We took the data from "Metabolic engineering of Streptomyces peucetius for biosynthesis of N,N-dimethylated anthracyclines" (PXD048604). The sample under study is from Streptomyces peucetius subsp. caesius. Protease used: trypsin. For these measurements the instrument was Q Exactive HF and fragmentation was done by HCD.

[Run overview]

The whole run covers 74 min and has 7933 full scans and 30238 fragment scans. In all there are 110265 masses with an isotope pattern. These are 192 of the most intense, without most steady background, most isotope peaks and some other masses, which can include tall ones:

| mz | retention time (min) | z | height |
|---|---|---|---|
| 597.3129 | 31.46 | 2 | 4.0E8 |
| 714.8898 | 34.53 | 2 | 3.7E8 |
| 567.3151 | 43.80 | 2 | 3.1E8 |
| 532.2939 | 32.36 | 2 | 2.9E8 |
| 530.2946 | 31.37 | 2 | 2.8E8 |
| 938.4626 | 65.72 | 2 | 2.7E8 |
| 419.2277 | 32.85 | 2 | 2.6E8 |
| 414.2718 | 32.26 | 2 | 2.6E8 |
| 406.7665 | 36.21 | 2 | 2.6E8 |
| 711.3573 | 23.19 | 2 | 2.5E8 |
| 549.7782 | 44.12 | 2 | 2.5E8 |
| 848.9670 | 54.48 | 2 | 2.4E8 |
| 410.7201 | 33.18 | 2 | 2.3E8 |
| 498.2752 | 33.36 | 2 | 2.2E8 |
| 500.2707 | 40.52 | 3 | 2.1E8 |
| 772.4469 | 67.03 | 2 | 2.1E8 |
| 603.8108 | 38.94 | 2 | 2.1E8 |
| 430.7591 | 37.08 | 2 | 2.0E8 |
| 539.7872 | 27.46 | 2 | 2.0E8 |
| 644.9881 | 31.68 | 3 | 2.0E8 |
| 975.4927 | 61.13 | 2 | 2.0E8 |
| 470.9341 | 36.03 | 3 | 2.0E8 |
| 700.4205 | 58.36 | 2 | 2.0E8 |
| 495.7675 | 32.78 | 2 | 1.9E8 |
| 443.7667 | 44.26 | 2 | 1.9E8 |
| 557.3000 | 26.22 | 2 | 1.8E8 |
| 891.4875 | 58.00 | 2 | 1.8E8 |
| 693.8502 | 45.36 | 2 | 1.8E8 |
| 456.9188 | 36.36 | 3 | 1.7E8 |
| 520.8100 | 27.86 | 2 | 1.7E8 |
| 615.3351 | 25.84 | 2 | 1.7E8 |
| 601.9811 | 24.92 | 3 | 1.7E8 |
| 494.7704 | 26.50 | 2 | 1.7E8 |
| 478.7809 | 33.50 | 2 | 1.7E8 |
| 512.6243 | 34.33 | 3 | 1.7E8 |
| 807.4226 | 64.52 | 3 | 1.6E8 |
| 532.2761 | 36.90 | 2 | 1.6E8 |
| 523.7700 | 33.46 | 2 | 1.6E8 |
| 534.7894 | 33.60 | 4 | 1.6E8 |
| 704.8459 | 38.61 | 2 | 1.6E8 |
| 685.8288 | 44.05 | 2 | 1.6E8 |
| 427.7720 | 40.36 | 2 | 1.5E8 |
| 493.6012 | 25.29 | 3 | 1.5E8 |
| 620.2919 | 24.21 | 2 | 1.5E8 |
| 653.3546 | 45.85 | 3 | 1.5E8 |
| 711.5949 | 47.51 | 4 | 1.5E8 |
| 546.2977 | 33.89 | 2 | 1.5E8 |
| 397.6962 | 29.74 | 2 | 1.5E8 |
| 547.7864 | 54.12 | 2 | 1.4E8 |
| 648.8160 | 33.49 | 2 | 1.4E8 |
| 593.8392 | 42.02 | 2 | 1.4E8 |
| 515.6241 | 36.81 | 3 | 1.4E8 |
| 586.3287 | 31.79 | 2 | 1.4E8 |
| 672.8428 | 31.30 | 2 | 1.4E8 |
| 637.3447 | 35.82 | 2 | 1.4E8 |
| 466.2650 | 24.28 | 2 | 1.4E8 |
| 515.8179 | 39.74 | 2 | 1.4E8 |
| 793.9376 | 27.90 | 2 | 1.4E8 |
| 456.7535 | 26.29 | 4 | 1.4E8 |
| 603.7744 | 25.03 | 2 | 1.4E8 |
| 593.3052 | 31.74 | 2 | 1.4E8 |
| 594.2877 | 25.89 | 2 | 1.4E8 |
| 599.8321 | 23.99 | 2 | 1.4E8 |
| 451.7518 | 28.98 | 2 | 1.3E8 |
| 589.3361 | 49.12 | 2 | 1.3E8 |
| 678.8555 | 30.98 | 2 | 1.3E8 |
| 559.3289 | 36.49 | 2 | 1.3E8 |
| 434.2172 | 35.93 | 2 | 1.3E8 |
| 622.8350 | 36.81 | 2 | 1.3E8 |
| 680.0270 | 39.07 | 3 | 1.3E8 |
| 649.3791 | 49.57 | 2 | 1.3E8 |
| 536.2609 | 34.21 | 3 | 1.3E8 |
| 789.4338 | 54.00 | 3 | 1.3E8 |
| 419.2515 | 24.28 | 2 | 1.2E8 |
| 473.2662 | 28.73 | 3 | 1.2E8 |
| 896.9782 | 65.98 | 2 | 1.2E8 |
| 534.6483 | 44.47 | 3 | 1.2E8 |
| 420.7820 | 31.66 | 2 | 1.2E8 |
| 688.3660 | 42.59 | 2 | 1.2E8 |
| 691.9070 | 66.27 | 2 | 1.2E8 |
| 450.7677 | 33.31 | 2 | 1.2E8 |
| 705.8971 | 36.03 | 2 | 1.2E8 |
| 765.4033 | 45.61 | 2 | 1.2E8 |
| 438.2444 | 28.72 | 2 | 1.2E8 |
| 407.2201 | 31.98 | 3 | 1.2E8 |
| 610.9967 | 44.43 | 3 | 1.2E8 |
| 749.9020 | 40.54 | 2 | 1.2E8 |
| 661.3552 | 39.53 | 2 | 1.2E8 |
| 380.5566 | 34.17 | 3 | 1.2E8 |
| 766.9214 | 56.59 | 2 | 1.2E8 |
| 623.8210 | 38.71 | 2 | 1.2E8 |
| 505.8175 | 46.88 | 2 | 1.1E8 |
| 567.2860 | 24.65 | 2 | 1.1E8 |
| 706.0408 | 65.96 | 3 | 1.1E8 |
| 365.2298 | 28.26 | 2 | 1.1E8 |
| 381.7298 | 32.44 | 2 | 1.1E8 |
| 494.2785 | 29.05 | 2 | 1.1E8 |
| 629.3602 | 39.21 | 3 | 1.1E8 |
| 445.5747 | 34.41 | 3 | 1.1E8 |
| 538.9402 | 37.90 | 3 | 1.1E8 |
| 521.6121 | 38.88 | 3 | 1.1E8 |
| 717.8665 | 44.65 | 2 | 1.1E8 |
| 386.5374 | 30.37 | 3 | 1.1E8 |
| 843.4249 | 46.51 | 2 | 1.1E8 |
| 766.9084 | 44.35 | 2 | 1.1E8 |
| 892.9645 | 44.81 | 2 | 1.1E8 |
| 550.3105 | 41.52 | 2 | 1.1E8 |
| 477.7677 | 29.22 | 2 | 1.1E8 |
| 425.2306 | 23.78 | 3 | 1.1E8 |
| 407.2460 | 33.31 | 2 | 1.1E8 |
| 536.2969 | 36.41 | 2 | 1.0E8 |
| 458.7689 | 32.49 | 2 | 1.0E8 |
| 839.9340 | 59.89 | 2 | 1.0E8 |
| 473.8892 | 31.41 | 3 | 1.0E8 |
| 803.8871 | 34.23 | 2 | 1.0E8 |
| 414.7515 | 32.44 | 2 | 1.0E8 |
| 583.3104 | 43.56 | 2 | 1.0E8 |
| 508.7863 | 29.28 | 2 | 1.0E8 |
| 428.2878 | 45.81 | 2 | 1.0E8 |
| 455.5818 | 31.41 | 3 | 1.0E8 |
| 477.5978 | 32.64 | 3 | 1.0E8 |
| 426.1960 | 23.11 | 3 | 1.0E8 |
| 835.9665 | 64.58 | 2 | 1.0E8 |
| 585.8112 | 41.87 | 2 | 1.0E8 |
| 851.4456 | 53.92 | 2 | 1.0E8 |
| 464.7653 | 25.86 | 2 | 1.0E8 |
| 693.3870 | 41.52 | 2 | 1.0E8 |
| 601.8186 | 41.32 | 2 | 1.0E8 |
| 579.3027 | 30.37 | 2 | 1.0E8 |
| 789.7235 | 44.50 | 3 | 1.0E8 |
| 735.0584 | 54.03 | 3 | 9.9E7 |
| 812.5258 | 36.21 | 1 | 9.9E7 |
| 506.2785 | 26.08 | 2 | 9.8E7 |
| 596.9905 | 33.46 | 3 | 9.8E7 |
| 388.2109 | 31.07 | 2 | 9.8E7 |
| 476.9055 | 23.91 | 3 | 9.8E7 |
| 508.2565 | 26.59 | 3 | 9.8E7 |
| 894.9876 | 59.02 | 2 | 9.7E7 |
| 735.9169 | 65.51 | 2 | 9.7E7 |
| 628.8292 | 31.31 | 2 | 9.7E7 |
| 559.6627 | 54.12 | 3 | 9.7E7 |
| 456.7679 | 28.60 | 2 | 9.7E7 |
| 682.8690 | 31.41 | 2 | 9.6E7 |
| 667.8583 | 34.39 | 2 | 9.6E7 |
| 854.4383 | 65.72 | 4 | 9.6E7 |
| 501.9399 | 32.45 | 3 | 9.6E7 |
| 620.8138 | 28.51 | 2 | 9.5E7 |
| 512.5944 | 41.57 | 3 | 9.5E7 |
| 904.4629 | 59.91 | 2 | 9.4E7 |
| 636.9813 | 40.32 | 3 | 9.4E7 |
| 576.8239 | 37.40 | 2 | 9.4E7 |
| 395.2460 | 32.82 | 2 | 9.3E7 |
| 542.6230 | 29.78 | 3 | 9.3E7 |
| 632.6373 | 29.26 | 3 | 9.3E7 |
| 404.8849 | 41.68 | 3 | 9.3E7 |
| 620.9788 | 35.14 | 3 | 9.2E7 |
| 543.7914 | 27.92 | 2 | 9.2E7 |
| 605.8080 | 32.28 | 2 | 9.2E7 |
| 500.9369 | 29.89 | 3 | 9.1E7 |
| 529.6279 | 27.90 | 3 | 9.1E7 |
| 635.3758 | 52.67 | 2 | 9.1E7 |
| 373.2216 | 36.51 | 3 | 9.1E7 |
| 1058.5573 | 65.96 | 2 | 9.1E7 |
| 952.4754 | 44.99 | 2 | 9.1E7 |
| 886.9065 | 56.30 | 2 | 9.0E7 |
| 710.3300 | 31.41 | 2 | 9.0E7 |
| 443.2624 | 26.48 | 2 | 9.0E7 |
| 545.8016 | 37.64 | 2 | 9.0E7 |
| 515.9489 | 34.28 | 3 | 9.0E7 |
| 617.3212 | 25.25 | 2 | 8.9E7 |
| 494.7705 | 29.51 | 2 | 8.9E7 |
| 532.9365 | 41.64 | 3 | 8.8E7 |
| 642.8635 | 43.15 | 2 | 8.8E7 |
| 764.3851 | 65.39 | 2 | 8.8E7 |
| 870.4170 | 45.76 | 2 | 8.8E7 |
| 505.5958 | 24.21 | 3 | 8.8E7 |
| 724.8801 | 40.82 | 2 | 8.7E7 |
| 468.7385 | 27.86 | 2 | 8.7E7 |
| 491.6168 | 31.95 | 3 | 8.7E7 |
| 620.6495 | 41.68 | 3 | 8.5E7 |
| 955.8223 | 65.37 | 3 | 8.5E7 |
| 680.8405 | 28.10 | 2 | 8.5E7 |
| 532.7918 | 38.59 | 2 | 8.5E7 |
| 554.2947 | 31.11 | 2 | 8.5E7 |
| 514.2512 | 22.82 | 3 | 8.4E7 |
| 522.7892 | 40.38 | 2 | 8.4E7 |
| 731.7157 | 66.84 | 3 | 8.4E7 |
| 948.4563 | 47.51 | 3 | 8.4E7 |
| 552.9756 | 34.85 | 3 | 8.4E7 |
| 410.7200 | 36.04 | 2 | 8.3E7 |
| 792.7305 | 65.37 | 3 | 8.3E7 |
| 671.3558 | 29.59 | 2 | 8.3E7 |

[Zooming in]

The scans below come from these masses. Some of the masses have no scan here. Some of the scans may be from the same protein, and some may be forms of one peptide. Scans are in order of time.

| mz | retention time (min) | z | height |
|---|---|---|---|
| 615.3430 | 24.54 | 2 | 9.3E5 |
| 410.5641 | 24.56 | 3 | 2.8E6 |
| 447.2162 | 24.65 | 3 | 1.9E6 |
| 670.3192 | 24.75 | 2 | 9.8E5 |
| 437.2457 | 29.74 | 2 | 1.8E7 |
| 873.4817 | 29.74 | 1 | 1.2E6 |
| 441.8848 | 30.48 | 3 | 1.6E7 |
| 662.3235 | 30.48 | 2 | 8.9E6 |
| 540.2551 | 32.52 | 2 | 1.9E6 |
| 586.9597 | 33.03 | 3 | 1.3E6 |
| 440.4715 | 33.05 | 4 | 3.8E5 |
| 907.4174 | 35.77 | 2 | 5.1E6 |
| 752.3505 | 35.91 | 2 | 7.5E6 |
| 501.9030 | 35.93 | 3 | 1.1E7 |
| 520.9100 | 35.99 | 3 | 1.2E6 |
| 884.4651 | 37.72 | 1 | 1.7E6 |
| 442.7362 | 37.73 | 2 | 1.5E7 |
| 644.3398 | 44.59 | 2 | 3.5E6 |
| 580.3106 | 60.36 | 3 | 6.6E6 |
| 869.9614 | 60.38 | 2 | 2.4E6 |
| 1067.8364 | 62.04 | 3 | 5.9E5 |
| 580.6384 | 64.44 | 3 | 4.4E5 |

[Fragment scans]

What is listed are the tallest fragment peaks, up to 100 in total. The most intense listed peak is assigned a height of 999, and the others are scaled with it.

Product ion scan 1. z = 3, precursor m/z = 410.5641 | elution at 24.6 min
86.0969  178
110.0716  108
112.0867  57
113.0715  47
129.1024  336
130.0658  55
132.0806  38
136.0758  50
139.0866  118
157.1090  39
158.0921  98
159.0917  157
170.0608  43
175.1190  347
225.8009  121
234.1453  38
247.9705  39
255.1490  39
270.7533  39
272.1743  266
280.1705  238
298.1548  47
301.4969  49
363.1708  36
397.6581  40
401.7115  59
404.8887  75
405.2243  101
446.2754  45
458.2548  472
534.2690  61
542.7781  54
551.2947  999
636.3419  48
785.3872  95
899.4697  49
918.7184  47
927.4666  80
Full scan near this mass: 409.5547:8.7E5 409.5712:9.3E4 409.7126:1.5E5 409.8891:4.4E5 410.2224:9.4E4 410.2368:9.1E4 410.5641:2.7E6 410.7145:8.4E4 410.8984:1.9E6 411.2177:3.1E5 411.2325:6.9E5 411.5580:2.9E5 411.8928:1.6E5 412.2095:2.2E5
Candidate sequences:
#1 KWLQDRVER (0.99)
What each peak is:
86.10  Imm-L/I
112.09  Imm-R-NH3
157.11  y1-H2O
158.09  b2 2+
159.09  Imm-W
175.12  y1
280.17  y4 2+
298.15  b2-NH3
401.71  y6 2+
404.89  precursor-NH3 3+
405.22  b6-H2O 2+
458.25  y7 2+
542.78  y8-NH3 2+
551.29  y8 2+
785.39  y6-NH3

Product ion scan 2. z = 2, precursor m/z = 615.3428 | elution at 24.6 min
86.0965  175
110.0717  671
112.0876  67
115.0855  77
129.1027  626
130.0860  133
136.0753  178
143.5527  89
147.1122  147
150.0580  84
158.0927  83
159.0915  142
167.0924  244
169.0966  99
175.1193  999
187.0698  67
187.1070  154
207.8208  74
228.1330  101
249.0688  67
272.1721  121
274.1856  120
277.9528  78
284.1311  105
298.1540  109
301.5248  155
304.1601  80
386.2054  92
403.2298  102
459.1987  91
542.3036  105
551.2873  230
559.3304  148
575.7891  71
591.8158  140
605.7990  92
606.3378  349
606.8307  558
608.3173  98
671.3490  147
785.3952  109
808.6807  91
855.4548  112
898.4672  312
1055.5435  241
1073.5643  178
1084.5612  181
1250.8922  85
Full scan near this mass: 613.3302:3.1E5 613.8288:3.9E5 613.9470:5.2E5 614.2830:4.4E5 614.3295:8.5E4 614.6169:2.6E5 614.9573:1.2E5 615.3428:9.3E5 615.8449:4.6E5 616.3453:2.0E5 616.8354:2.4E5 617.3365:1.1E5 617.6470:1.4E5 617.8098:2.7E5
Candidate sequences:
#1 KWLQDRVER (0.99)
What each peak is:
86.10  Imm-L/I
112.09  Imm-R-NH3
158.09  y1-NH3
159.09  Imm-W
175.12  y1
298.15  b2-NH3
304.16  y2
386.21  y3-NH3
403.23  y3
542.30  y4-NH3
551.29  y8 2+
559.33  y4
606.34  precursor-H2O 2+
606.83  precursor-NH3 2+
671.35  b5
785.40  y6-NH3
898.47  y7-NH3
1055.54  b8
1084.56  y8-NH3

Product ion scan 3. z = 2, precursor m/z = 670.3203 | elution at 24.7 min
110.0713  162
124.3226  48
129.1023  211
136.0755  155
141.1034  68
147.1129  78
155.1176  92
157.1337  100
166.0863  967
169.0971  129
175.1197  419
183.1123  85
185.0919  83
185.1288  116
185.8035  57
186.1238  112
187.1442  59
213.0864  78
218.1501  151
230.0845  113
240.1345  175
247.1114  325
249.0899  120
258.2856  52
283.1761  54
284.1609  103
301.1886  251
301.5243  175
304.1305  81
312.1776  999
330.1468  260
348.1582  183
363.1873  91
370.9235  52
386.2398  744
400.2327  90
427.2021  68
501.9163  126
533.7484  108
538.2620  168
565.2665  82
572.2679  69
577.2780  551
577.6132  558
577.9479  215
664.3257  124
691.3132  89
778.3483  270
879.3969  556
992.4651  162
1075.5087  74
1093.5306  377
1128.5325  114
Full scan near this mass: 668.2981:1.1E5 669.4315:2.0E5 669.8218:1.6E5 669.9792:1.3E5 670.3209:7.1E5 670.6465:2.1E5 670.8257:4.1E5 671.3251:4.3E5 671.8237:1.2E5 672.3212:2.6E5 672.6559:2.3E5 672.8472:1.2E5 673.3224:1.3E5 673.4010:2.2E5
Candidate sequences:
#1 VM(ox)TLTSTYDHR (0.99)
What each peak is:
110.07  Imm-H
136.08  Imm-Y
175.12  y1
183.11  b2-CH4SO
247.11  b2
249.09  internal M(ox)T
284.16  b3-CH4SO
312.18  y2
330.15  b3-H2O
348.16  b3
427.20  y3
538.26  y9-H2O 2+
691.31  y5
778.35  y6
879.40  y7
992.47  y8
1075.51  y9-H2O
1093.53  y9

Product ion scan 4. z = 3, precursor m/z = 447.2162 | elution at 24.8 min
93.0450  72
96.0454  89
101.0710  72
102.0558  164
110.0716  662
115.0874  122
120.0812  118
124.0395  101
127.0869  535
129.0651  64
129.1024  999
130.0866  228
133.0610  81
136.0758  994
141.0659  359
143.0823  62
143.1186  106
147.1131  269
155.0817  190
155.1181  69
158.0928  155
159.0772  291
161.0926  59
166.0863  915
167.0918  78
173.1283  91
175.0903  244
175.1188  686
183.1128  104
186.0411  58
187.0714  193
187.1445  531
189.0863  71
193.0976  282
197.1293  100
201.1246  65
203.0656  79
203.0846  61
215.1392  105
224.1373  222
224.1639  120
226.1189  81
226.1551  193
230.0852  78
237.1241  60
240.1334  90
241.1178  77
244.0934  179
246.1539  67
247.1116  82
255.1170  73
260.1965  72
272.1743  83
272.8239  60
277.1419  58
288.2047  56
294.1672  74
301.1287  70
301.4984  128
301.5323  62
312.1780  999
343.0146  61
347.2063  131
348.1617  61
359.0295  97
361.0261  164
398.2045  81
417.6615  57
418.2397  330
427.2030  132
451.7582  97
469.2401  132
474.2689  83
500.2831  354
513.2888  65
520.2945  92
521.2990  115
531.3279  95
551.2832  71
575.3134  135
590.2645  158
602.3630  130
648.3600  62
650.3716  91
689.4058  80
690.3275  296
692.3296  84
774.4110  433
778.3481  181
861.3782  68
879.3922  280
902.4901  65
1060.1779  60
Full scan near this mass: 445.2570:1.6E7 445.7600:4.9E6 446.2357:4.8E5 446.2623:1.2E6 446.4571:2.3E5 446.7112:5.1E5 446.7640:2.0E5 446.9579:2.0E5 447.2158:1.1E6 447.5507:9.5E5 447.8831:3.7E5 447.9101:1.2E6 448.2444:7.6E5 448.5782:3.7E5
Same neutral mass as scan 3, in a different charge state and at about the same time. Shared peaks include scan 3's b2, b3, y1, y2, y3, y6 and y7.
Candidate sequences:
#1 VM(ox)TLTSTYDHR (0.99)
What each peak is:
110.07  Imm-H
136.08  Imm-Y
158.09  y1-NH3
175.12  y1
183.11  b2-CH4SO
247.11  b2
294.17  y2-H2O
312.18  y2
348.16  b3
427.20  y3
590.26  y4
778.35  y6
861.38  y7-H2O
879.39  y7
Another precursor seems to contribute: GEGVPKGDALATAR [z=3] - b2 187.07, b3 244.09, y2 246.15, y3 347.21, y4 418.24, y5 531.33, y6 602.36, y8 774.41

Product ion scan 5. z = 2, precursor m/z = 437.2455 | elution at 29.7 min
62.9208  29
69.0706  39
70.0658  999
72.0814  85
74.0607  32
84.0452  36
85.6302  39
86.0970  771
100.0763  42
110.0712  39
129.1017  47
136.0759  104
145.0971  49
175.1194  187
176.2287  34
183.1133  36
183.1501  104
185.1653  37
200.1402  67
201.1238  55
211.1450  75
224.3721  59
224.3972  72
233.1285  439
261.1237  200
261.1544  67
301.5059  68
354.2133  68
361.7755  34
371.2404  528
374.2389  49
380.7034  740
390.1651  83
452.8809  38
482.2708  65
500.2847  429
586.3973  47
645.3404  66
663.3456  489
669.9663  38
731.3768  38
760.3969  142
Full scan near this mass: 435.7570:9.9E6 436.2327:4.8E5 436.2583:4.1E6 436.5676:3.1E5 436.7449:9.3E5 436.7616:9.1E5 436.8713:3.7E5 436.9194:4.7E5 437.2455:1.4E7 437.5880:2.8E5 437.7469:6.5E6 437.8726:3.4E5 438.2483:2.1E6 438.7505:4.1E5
Candidate sequences:
#1 IPYEPVR (0.99)
What each peak is:
70.07  Imm-P
72.08  Imm-V
84.05  Imm-E-H2O
86.10  Imm-L/I
136.08  Imm-Y
175.12  y1
183.15  a2
211.15  b2
233.13  internal PY-CO
261.12  internal PY
354.21  y3-NH3
371.24  y3
380.70  y6 2+
390.17  internal PYE
482.27  y4-H2O
500.28  y4
645.34  y5-H2O
663.35  y5
760.40  y6

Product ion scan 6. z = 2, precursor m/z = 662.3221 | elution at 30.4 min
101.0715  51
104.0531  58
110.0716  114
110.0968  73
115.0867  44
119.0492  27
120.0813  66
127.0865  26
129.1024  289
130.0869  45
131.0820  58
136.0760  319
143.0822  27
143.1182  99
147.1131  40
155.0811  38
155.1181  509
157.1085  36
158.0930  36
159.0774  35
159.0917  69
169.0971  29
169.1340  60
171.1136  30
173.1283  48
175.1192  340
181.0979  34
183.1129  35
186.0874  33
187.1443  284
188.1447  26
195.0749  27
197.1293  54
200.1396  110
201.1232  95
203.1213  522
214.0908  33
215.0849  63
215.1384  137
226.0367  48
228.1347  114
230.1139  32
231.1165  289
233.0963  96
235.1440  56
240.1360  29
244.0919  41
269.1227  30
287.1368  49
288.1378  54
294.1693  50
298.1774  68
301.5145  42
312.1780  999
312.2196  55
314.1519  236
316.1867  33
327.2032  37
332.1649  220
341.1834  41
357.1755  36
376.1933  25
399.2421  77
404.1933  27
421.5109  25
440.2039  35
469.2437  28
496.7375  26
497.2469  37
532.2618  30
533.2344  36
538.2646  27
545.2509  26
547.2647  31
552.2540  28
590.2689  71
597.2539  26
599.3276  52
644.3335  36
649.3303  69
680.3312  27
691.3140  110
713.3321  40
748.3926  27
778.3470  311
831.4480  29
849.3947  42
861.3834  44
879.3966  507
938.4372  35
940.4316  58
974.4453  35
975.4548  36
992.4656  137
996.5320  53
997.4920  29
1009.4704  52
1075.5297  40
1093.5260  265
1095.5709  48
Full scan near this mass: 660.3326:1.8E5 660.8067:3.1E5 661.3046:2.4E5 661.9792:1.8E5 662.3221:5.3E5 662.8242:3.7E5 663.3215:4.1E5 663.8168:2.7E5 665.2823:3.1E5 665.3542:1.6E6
Against scan 3, this peptide measures about 16.00 Da lighter. Recurring here: that scan's y1, y2, y5, y6, y7 and y9. Moved by the same mass: that scan's b2 to 231.12, b3 to 332.16.
Candidate sequences:
#1 VMTLTSTYDHR (0.99)
What each peak is:
104.05  Imm-M
110.07  Imm-H
136.08  Imm-Y
157.11  y1-H2O
158.09  y1-NH3
175.12  y1
187.14  internal TL-CO
197.13  internal TL-H2O
203.12  a2
215.08  internal MT-H2O
215.14  internal TL
231.12  b2
233.10  internal MT
294.17  y2-H2O
298.18  internal TLT-H2O
312.18  y2
314.15  b3-H2O
316.19  internal TLT
332.16  b3
440.20  y7 2+
496.74  y8 2+
538.26  y9-H2O 2+
547.26  y9 2+
590.27  y4
691.31  y5
778.35  y6
861.38  y7-H2O
879.40  y7
975.45  y8-NH3
1075.53  y9-H2O
1093.53  y9

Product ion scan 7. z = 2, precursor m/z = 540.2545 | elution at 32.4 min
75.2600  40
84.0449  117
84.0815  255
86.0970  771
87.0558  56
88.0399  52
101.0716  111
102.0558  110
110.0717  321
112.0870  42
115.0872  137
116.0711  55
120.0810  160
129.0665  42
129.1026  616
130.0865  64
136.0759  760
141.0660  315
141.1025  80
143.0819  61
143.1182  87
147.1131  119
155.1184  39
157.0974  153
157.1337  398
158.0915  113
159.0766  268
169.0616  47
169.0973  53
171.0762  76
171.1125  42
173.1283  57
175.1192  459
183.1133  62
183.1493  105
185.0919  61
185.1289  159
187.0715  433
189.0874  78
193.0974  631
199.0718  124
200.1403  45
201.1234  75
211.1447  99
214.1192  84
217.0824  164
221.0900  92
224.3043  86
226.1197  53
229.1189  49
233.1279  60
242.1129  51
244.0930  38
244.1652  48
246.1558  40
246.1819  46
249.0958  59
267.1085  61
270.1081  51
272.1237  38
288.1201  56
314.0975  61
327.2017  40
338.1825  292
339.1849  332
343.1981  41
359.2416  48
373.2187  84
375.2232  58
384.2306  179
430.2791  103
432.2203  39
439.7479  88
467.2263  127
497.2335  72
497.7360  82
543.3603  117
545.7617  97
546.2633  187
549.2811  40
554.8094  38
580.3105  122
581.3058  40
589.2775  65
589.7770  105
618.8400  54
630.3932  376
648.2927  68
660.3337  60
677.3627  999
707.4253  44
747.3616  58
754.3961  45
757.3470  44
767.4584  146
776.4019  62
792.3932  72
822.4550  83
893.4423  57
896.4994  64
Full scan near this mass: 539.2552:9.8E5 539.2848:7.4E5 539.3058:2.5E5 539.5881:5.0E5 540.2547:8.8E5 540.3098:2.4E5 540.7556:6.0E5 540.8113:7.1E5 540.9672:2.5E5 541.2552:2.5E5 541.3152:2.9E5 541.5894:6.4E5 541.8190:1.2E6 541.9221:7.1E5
Candidate sequences:
#1 ADTDPLEYR (0.99)
What each peak is:
84.04  Imm-E-H2O
86.10  Imm-L/I
88.04  Imm-D
102.06  Imm-E
112.09  Imm-R-NH3
136.08  Imm-Y
158.09  y1-NH3
159.08  a2
169.06  b2-H2O
175.12  y1
187.07  b2
270.11  b3-H2O
288.12  b3
338.18  y2
339.18  y5 2+
467.23  y3
580.31  y4
660.33  y5-NH3
677.36  y5
792.39  y6
893.44  y7

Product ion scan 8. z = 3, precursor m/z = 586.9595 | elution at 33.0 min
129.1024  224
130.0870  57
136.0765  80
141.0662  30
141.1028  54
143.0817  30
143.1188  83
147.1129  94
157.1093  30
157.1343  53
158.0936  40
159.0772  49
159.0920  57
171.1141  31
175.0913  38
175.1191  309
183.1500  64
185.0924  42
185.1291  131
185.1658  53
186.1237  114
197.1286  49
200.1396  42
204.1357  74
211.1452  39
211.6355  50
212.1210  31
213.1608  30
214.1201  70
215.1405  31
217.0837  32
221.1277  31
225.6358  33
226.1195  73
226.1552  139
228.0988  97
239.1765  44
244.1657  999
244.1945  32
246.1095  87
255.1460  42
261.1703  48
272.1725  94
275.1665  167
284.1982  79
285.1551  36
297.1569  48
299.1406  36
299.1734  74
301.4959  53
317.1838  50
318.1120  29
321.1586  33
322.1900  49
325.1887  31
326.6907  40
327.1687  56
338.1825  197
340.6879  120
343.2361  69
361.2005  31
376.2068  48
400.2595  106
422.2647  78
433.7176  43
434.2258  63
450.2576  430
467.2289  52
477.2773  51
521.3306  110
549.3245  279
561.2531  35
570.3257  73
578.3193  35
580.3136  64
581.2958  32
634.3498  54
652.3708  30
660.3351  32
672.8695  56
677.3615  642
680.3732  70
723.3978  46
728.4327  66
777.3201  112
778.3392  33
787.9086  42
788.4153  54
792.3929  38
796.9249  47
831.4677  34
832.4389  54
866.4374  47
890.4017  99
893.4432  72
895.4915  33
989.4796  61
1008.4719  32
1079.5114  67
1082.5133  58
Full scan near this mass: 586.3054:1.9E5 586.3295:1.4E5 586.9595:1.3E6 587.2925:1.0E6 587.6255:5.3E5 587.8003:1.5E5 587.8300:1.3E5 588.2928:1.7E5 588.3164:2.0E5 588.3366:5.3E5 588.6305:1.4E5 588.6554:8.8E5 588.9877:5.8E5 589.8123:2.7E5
Relative to scan 7, the neutral mass is about 679.36 Da heavier. Shared peaks include that scan's y1, y2, y3, y4, y5, y6 and y7. Moved by the same mass: scan 7's b2 to 866.44 (b8 here).
Candidate sequences:
#1 VRGHVMADTDPLEYR (0.99)
What each peak is:
136.08  Imm-Y
157.11  y1-H2O
158.09  y1-NH3
175.12  y1
225.64  b4 2+
275.17  b5 2+
318.11  internal MAD
321.16  y2-NH3
338.18  y2
340.69  b6 2+
376.21  b7 2+
422.26  a4
433.72  b8 2+
450.26  b4
467.23  y3
521.33  a5
549.32  b5
580.31  y4
581.30  precursor-NH3 3+
652.37  a6
660.34  y5-NH3
677.36  y5
680.37  b6
792.39  y6
866.44  b8
893.44  y7
1008.47  y8
1079.51  y9
1082.51  b10

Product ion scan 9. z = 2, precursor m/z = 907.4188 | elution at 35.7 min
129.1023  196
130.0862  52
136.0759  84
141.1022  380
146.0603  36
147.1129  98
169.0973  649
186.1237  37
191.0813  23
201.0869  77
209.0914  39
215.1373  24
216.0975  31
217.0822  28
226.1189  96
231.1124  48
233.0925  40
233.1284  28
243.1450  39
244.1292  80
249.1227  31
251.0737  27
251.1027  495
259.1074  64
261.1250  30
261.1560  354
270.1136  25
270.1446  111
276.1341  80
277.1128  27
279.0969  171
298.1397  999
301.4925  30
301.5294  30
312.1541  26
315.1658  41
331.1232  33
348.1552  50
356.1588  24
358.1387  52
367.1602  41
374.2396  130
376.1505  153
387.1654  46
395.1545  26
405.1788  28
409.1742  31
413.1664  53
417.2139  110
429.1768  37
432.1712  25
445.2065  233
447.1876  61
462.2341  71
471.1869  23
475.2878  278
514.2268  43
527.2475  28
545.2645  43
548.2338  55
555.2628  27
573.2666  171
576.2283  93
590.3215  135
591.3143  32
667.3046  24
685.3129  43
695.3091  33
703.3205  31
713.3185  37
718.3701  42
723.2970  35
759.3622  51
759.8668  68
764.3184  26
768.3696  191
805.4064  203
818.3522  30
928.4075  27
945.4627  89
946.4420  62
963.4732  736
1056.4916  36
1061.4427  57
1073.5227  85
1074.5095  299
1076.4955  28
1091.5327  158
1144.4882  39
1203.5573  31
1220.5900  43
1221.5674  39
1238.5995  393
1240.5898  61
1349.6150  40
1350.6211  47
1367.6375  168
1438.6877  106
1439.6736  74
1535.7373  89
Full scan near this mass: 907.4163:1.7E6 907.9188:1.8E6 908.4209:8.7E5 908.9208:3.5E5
Candidate sequences:
#1 DYPAEFQGTSQDTLNK (0.99)
What each peak is:
129.10  y1-H2O
130.09  y1-NH3
136.08  Imm-Y
141.10  internal PA-CO
147.11  y1
169.10  internal PA
201.09  internal AE
215.14  internal TL
216.10  internal SQ
217.08  internal DT
233.13  internal YP-CO
243.15  y2-H2O
244.13  y2-NH3
251.10  a2
261.13  internal YP
261.16  y2
276.13  internal FQ
279.10  b2
298.14  internal PAE
331.12  internal SQD
348.16  a3
358.14  b3-H2O
374.24  y3
376.15  b3
387.17  internal EFQ-H2O
405.18  internal EFQ
429.18  b4-H2O
432.17  internal TSQD
445.21  internal PAEF
447.19  b4
475.29  y4
548.23  a5
573.27  internal PAEFQ
576.23  b5
718.37  y6
723.30  b6
759.36  y14-H2O 2+
759.87  y14-H2O 2+ iso1
768.37  y14 2+
805.41  y7
945.46  y9-H2O
946.44  y9-NH3
963.47  y9
1073.52  y10-H2O
1074.51  y10-NH3
1091.53  y10
1220.59  y11-H2O
1221.57  y11-NH3
1238.60  y11
1350.62  y12-NH3
1367.64  y12
1438.69  y13
1535.74  y14

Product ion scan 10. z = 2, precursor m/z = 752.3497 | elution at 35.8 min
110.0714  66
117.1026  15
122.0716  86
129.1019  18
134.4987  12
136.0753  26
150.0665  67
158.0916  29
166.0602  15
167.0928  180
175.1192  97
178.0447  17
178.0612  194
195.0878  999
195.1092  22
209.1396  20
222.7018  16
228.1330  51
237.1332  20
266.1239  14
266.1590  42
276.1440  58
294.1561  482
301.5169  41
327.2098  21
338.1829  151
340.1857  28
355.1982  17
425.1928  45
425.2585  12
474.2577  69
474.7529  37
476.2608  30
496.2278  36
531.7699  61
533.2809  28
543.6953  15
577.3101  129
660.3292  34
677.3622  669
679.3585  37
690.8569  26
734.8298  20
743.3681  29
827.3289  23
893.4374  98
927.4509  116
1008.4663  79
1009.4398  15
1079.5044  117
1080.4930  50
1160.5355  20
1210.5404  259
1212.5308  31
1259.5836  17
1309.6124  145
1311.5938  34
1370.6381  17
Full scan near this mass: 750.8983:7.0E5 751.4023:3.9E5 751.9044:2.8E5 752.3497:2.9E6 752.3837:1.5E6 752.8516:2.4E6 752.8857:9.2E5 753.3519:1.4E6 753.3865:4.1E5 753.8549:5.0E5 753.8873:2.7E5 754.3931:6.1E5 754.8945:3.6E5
Compared with scan 8, this peptide measures about 255.17 Da lighter. The peaks in common include that scan's y1, y2, y5, y7, y8 and y9. Moved by the same mass: that scan's b4 to 195.09 (b2 here), b5 to 294.16 (b3 here), b6 to 425.19 (b4 here), b10 to 827.33 (b8 here).
Candidate sequences:
#1 GHVMADTDPLEYR (0.99)
What each peak is:
110.07  Imm-H
136.08  Imm-Y
158.09  y1-NH3
167.09  a2
175.12  y1
195.09  b2
209.14  internal HV-CO
237.13  internal HV
266.16  a3
276.14  b3-H2O
294.16  b3
338.18  y2
340.19  internal PLE
425.19  b4
660.33  y5-NH3
677.36  y5
827.33  b8
893.44  y7
1008.47  y8
1079.50  y9
1210.54  y10
1309.61  y11

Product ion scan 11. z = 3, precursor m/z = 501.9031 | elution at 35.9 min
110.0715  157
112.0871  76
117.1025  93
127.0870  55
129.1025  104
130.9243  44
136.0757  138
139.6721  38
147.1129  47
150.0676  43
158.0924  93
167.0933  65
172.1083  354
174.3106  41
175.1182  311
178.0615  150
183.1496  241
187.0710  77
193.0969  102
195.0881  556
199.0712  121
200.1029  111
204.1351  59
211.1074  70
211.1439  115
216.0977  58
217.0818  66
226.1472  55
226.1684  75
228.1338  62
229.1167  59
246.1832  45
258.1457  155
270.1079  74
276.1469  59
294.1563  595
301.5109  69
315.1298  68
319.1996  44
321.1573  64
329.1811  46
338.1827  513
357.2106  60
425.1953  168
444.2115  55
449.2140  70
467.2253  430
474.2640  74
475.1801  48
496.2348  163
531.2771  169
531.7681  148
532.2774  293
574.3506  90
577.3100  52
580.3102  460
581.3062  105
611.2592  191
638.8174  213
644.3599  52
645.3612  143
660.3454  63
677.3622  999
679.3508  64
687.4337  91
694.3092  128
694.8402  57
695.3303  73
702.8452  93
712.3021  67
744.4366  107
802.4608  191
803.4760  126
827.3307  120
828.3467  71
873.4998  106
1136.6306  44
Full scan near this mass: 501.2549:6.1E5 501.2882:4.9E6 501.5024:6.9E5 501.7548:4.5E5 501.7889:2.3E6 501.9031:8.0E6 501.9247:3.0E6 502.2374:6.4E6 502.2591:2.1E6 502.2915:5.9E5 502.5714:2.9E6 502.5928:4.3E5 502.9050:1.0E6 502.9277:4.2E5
The same neutral mass as scan 10, in a different charge state and at about the same time. The peaks in common include scan 10's b2, b3, b4, b8, y1, y2 and y5.
Candidate sequences:
#1 GHVMADTDPLEYR (0.99)
What each peak is:
110.07  Imm-H
112.09  Imm-R-NH3
136.08  Imm-Y
158.09  y1-NH3
167.09  a2
175.12  y1
183.15  internal PL-CO
187.07  internal AD
195.09  b2
199.07  internal DT-H2O
211.14  internal PL
217.08  internal DT
276.15  b3-H2O
294.16  b3
321.16  y2-NH3
338.18  y2
425.20  b4
449.21  y3-H2O
467.23  y3
496.23  b5
580.31  y4
611.26  b6
677.36  y5
712.30  b7
827.33  b8

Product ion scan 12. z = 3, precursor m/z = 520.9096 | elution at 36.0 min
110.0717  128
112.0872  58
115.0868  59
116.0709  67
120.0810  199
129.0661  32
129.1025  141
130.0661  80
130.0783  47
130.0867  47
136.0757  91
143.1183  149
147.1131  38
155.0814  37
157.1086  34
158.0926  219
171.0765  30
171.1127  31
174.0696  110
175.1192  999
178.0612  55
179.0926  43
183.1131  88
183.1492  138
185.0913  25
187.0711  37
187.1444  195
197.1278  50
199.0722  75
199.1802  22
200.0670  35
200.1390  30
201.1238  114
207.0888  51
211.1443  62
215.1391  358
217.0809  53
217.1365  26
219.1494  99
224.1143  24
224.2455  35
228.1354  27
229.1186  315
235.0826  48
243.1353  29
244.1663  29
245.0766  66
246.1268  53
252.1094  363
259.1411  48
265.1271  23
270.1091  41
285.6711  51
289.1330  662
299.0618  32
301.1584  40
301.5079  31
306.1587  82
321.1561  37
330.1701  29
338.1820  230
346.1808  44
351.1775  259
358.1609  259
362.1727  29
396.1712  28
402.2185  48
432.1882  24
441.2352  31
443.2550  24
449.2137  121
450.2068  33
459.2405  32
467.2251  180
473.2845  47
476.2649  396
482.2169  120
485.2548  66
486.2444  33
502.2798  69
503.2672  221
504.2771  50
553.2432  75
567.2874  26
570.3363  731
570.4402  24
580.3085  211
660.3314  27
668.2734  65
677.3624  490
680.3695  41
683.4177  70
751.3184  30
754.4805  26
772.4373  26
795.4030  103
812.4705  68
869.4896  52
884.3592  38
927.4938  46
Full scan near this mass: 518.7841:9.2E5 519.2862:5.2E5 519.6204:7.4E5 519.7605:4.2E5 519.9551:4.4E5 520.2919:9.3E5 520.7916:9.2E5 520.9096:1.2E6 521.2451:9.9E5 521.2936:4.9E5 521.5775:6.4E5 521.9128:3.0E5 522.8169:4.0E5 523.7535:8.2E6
Against scan 11, the neutral mass is about 57.02 Da heavier. Recurring here: that scan's y1, y2, y3, y4 and y5. Shifted by that mass: that scan's b2 to 252.11, b3 to 351.18, b4 to 482.22, b8 to 884.36.
Candidate sequences:
#1 (cam)-GHVMADTDPLEYR (0.65)
#2 GH(cam)VMADTDPLEYR (0.05)
Too few site-determining ions to place the modification firmly.
What each peak is, assuming the first:
110.07  Imm-H
112.09  Imm-R-NH3
136.08  Imm-Y
157.11  y1-H2O
158.09  y1-NH3
175.12  y1
224.11  a2
252.11  b2
321.16  y2-NH3
338.18  y2
351.18  b3
449.21  y3-H2O
467.23  y3
482.22  b4
580.31  y4
660.33  y5-NH3
677.36  y5
751.32  b7-H2O
884.36  b8

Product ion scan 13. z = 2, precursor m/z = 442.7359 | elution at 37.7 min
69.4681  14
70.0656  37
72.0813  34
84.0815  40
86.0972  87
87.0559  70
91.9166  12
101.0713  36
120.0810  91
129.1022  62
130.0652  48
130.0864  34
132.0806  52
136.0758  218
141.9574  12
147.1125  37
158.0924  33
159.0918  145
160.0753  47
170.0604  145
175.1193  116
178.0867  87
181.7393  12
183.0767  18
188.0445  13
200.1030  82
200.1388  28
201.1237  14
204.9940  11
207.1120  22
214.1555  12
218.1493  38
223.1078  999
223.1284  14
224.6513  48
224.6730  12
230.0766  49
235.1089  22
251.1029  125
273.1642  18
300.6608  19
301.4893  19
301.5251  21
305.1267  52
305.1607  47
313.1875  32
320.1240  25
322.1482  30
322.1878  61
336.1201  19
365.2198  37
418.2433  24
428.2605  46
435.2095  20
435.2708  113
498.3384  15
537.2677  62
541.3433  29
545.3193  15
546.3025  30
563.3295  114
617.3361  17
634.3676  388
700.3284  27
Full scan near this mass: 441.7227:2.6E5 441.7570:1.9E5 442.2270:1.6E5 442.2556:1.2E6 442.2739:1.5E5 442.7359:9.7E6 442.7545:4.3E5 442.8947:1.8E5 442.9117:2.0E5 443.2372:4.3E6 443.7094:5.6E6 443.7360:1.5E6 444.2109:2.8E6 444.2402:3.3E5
Candidate sequences:
#1 SYAQIFR (0.99)
What each peak is:
86.10  Imm-L/I
101.07  Imm-Q
120.08  Imm-F
136.08  Imm-Y
158.09  y1-NH3
175.12  y1
200.10  internal AQ
207.11  internal YA-CO
223.11  a2
235.11  internal YA
251.10  b2
305.16  y2-NH3
313.19  internal AQI
322.19  y2
418.24  y3-NH3
435.27  y3
545.32  y4-H2O
546.30  y4-NH3
563.33  y4
617.34  y5-NH3
634.37  y5

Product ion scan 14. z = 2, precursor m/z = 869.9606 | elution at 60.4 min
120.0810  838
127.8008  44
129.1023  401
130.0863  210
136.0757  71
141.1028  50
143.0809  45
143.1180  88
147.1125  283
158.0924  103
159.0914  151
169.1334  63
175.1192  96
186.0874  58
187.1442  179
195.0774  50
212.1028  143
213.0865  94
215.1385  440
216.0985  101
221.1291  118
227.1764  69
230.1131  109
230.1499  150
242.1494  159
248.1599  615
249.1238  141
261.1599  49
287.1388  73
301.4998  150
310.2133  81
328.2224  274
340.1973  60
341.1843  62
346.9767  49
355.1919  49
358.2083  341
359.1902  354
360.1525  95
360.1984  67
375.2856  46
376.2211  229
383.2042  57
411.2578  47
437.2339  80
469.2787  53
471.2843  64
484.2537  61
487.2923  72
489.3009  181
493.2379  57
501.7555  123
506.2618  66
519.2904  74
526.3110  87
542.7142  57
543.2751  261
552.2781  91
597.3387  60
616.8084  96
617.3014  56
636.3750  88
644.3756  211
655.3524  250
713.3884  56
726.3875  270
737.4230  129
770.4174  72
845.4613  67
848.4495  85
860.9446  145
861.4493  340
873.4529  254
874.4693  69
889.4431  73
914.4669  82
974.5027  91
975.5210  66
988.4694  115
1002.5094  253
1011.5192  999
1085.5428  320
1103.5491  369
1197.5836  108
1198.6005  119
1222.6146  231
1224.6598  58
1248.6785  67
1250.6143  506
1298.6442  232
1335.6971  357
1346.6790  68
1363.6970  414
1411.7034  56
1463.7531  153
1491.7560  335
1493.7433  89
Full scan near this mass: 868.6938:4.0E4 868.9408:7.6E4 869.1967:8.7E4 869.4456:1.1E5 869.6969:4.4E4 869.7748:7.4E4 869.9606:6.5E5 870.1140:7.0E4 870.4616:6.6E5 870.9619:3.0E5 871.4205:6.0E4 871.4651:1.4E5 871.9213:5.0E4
Candidate sequences:
#1 RLNAAEAFETFLQTK (0.99)
What each peak is:
120.08  Imm-F
129.10  y1-H2O
130.09  y1-NH3
143.08  internal AA
147.11  y1
158.09  internal NA-CO
186.09  internal NA
212.10  internal QT-H2O
221.13  internal TF-CO
230.11  internal QT
230.15  y2-H2O
242.15  internal LQ
248.16  y2
249.12  internal TF
261.16  internal FL
355.19  b7-NH3 2+
358.21  y3-H2O
359.19  y3-NH3
376.22  y3
437.23  b8 2+
471.28  y4-H2O
489.30  y4
493.24  b9-NH3 2+
501.76  b9 2+
526.31  b5
543.28  b10-H2O 2+
552.28  b10 2+
616.81  b11-H2O 2+
617.30  b11-NH3 2+
636.38  y5
655.35  b6
726.39  b7
737.42  y6
845.46  a8
848.45  y7-H2O
860.94  precursor-H2O 2+
861.45  precursor-NH3 2+
873.45  b8
974.50  a9
1002.51  b9
1085.54  b10-H2O
1103.55  b10
1222.61  a11
1250.61  b11
1346.68  b12-NH3
1363.70  b12
1491.76  b13
Another precursor seems to contribute: TLLITWPGSGPENVVR [z=2] - y1 175.12, b2 215.14, b3 328.22, y7 770.42, y9 914.47, y10 1011.52, y12 1298.64

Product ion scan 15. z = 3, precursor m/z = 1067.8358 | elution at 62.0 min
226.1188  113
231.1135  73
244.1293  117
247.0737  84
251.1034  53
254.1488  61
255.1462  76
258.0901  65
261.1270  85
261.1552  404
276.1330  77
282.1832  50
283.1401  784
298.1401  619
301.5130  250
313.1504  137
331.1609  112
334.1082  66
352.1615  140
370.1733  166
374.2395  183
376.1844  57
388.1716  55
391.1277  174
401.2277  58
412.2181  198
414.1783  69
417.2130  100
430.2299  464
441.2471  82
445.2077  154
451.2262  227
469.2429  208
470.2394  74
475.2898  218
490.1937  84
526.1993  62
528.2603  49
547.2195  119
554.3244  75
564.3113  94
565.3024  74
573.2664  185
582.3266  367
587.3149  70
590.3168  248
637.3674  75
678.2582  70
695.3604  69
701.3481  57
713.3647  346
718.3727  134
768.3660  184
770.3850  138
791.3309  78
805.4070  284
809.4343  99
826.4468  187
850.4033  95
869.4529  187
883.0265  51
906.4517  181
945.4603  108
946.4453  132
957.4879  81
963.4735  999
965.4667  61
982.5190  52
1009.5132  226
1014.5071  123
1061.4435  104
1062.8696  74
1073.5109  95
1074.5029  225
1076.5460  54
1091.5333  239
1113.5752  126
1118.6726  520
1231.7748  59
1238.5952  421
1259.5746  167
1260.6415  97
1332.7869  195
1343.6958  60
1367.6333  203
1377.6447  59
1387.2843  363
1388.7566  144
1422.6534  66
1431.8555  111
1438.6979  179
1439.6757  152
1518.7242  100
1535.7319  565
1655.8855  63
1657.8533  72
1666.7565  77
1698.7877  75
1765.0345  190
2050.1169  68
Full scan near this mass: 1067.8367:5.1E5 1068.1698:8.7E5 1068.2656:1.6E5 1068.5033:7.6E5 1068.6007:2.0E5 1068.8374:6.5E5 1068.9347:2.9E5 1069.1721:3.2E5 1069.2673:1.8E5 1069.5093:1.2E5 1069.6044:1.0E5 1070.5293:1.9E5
Compared with scan 9, the neutral mass is about 1387.66 Da heavier. Recurring here: scan 9's y7, y9, y10, y11, y12, y13, y14 and y14 2+. Moved by the same mass: scan 9's b2 to 1666.76 (b16 here).
Candidate sequences:
#1 LMPGQSVIMGVGSMDYPAEFQGTSQDTLNK (0.99)
What each peak is:
244.13  y2-NH3
261.16  y2
283.14  internal PGQ
298.14  internal PAE
334.11  internal SMD
370.17  internal PGQS
374.24  y3
391.13  internal GSMD
414.18  internal MPGQ
445.21  internal PAEF
469.24  internal PGQSV
475.29  y4
573.27  internal PAEFQ
582.33  internal PGQSVI
590.32  y5
695.36  b7-H2O
701.35  y6-NH3
713.36  b7
718.37  y6
768.37  y14 2+
805.41  y7
809.43  b8-NH3
826.45  b8
906.45  y8
945.46  y9-H2O
946.45  y9-NH3
957.49  b9
963.47  y9
1014.51  b10
1073.51  y10-H2O
1074.50  y10-NH3
1091.53  y10
1113.58  b11
1238.60  y11
1367.63  y12
1438.70  y13
1518.72  y14-NH3
1535.73  y14
1666.76  b16
1698.79  y15

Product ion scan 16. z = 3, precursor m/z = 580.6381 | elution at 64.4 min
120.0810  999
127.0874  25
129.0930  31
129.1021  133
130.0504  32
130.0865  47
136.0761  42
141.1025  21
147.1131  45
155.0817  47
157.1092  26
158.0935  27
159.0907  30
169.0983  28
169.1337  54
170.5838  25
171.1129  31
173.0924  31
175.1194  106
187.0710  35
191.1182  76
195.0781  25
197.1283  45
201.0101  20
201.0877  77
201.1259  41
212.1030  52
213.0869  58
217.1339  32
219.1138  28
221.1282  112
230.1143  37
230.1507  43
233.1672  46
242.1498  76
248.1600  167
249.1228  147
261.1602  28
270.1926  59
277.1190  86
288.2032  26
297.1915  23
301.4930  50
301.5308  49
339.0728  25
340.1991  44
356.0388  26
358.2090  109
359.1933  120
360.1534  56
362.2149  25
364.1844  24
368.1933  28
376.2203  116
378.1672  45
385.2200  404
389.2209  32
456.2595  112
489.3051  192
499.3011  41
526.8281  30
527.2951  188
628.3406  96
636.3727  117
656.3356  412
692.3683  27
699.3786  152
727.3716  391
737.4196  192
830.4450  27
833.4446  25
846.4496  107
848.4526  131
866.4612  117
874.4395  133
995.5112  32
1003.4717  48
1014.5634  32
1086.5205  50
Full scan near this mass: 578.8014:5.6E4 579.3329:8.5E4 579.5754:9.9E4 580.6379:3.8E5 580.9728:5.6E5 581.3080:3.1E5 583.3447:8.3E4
Against scan 14, this peptide measures about 0.99 Da heavier. The peaks in common include scan 14's y1, y2, y3, y4, y5 and y6. Shifted by that mass: scan 14's b5 to 527.30, b6 to 656.34, b7 to 727.37, b8 to 874.44.
Candidate sequences:
#1 RLN(deam)AAEAFETFLQTK (0.99)
What each peak is:
120.08  Imm-F
127.09  b2-NH3 2+
129.10  y1-H2O
130.09  y1-NH3
147.11  y1
173.09  internal AE-CO
187.07  internal N(deam)A
191.12  internal AF-CO
201.09  internal AE
212.10  internal QT-H2O
219.11  internal AF
221.13  internal TF-CO
230.11  internal QT
230.15  y2-H2O
233.17  internal FL-CO
242.15  internal LQ
248.16  y2
249.12  internal TF
261.16  internal FL
270.19  b2
277.12  internal FE
358.21  y3-H2O
359.19  y3-NH3
360.15  internal FET-H2O
364.18  b7 2+
368.19  b3-NH3
376.22  y3
378.17  internal FET
385.22  b3
389.22  internal FLQ
456.26  b4
489.31  y4
499.30  a5
527.30  b5
628.34  a6
636.37  y5
656.34  b6
699.38  a7
727.37  b7
737.42  y6
846.45  a8
848.45  y7-H2O
866.46  y7
874.44  b8
995.51  y8-H2O
1003.47  b9
1086.52  b10-H2O

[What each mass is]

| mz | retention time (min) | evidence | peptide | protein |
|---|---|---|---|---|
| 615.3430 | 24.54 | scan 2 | KWLQDRVER | Multifunctional oxoglutarate decarboxylase/oxoglutarate dehydrogenase thiamine pyrophosphate-binding subunit/dihydrolipoyllysine-residue succinyltransferase subunit (A0ABY6IBF5) |
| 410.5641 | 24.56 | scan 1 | KWLQDRVER | Multifunctional oxoglutarate decarboxylase/oxoglutarate dehydrogenase thiamine pyrophosphate-binding subunit/dihydrolipoyllysine-residue succinyltransferase subunit (A0ABY6IBF5) |
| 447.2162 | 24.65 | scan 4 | VM(ox)TLTSTYDHR | Multifunctional oxoglutarate decarboxylase/oxoglutarate dehydrogenase thiamine pyrophosphate-binding subunit/dihydrolipoyllysine-residue succinyltransferase subunit (A0ABY6IBF5) |
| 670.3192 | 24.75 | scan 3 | VM(ox)TLTSTYDHR | Multifunctional oxoglutarate decarboxylase/oxoglutarate dehydrogenase thiamine pyrophosphate-binding subunit/dihydrolipoyllysine-residue succinyltransferase subunit (A0ABY6IBF5) |
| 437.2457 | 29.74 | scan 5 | IPYEPVR | Multifunctional oxoglutarate decarboxylase/oxoglutarate dehydrogenase thiamine pyrophosphate-binding subunit/dihydrolipoyllysine-residue succinyltransferase subunit (A0ABY6IBF5) |
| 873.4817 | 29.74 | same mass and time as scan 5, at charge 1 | IPYEPVR | Multifunctional oxoglutarate decarboxylase/oxoglutarate dehydrogenase thiamine pyrophosphate-binding subunit/dihydrolipoyllysine-residue succinyltransferase subunit (A0ABY6IBF5) |
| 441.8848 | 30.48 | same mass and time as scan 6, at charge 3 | VMTLTSTYDHR | Multifunctional oxoglutarate decarboxylase/oxoglutarate dehydrogenase thiamine pyrophosphate-binding subunit/dihydrolipoyllysine-residue succinyltransferase subunit (A0ABY6IBF5) |
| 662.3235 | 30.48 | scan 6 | VMTLTSTYDHR | Multifunctional oxoglutarate decarboxylase/oxoglutarate dehydrogenase thiamine pyrophosphate-binding subunit/dihydrolipoyllysine-residue succinyltransferase subunit (A0ABY6IBF5) |
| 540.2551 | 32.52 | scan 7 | ADTDPLEYR | Multifunctional oxoglutarate decarboxylase/oxoglutarate dehydrogenase thiamine pyrophosphate-binding subunit/dihydrolipoyllysine-residue succinyltransferase subunit (A0ABY6IBF5) |
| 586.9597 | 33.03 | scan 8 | VRGHVMADTDPLEYR | Multifunctional oxoglutarate decarboxylase/oxoglutarate dehydrogenase thiamine pyrophosphate-binding subunit/dihydrolipoyllysine-residue succinyltransferase subunit (A0ABY6IBF5) |
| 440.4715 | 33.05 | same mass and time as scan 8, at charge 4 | VRGHVMADTDPLEYR | Multifunctional oxoglutarate decarboxylase/oxoglutarate dehydrogenase thiamine pyrophosphate-binding subunit/dihydrolipoyllysine-residue succinyltransferase subunit (A0ABY6IBF5) |
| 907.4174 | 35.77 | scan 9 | DYPAEFQGTSQDTLNK | Multifunctional oxoglutarate decarboxylase/oxoglutarate dehydrogenase thiamine pyrophosphate-binding subunit/dihydrolipoyllysine-residue succinyltransferase subunit (A0ABY6IBF5) |
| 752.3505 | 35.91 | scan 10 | GHVMADTDPLEYR | Multifunctional oxoglutarate decarboxylase/oxoglutarate dehydrogenase thiamine pyrophosphate-binding subunit/dihydrolipoyllysine-residue succinyltransferase subunit (A0ABY6IBF5) |
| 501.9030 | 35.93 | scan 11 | GHVMADTDPLEYR | Multifunctional oxoglutarate decarboxylase/oxoglutarate dehydrogenase thiamine pyrophosphate-binding subunit/dihydrolipoyllysine-residue succinyltransferase subunit (A0ABY6IBF5) |
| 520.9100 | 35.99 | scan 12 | (cam)-GHVMADTDPLEYR (uncertain) | Multifunctional oxoglutarate decarboxylase/oxoglutarate dehydrogenase thiamine pyrophosphate-binding subunit/dihydrolipoyllysine-residue succinyltransferase subunit (A0ABY6IBF5), if the peptide is right |
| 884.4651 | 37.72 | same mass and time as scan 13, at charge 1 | SYAQIFR | Multifunctional oxoglutarate decarboxylase/oxoglutarate dehydrogenase thiamine pyrophosphate-binding subunit/dihydrolipoyllysine-residue succinyltransferase subunit (A0ABY6IBF5) |
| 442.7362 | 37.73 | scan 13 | SYAQIFR | Multifunctional oxoglutarate decarboxylase/oxoglutarate dehydrogenase thiamine pyrophosphate-binding subunit/dihydrolipoyllysine-residue succinyltransferase subunit (A0ABY6IBF5) |
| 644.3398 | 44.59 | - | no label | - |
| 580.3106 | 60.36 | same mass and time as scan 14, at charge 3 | RLNAAEAFETFLQTK | Multifunctional oxoglutarate decarboxylase/oxoglutarate dehydrogenase thiamine pyrophosphate-binding subunit/dihydrolipoyllysine-residue succinyltransferase subunit (A0ABY6IBF5) |
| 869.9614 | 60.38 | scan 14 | RLNAAEAFETFLQTK | Multifunctional oxoglutarate decarboxylase/oxoglutarate dehydrogenase thiamine pyrophosphate-binding subunit/dihydrolipoyllysine-residue succinyltransferase subunit (A0ABY6IBF5) |
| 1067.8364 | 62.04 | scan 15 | LMPGQSVIMGVGSMDYPAEFQGTSQDTLNK | Multifunctional oxoglutarate decarboxylase/oxoglutarate dehydrogenase thiamine pyrophosphate-binding subunit/dihydrolipoyllysine-residue succinyltransferase subunit (A0ABY6IBF5) |
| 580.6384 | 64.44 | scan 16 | RLN(deam)AAEAFETFLQTK | Multifunctional oxoglutarate decarboxylase/oxoglutarate dehydrogenase thiamine pyrophosphate-binding subunit/dihydrolipoyllysine-residue succinyltransferase subunit (A0ABY6IBF5) |

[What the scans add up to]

- Scans 1, 2, 3, 4, 5, 6, 7, 8, 9, 10, 11, 13, 14, 15 and 16: 10 peptides of Multifunctional oxoglutarate decarboxylase/oxoglutarate dehydrogenase thiamine pyrophosphate-binding subunit/dihydrolipoyllysine-residue succinyltransferase subunit (OGH68_24680, A0ABY6IBF5). These scans cover residues 312-341, 347-357, 391-397, 425-439, 504-512, 528-542 and 596-602 of its 1261 residues. Scan 12 may belong here too.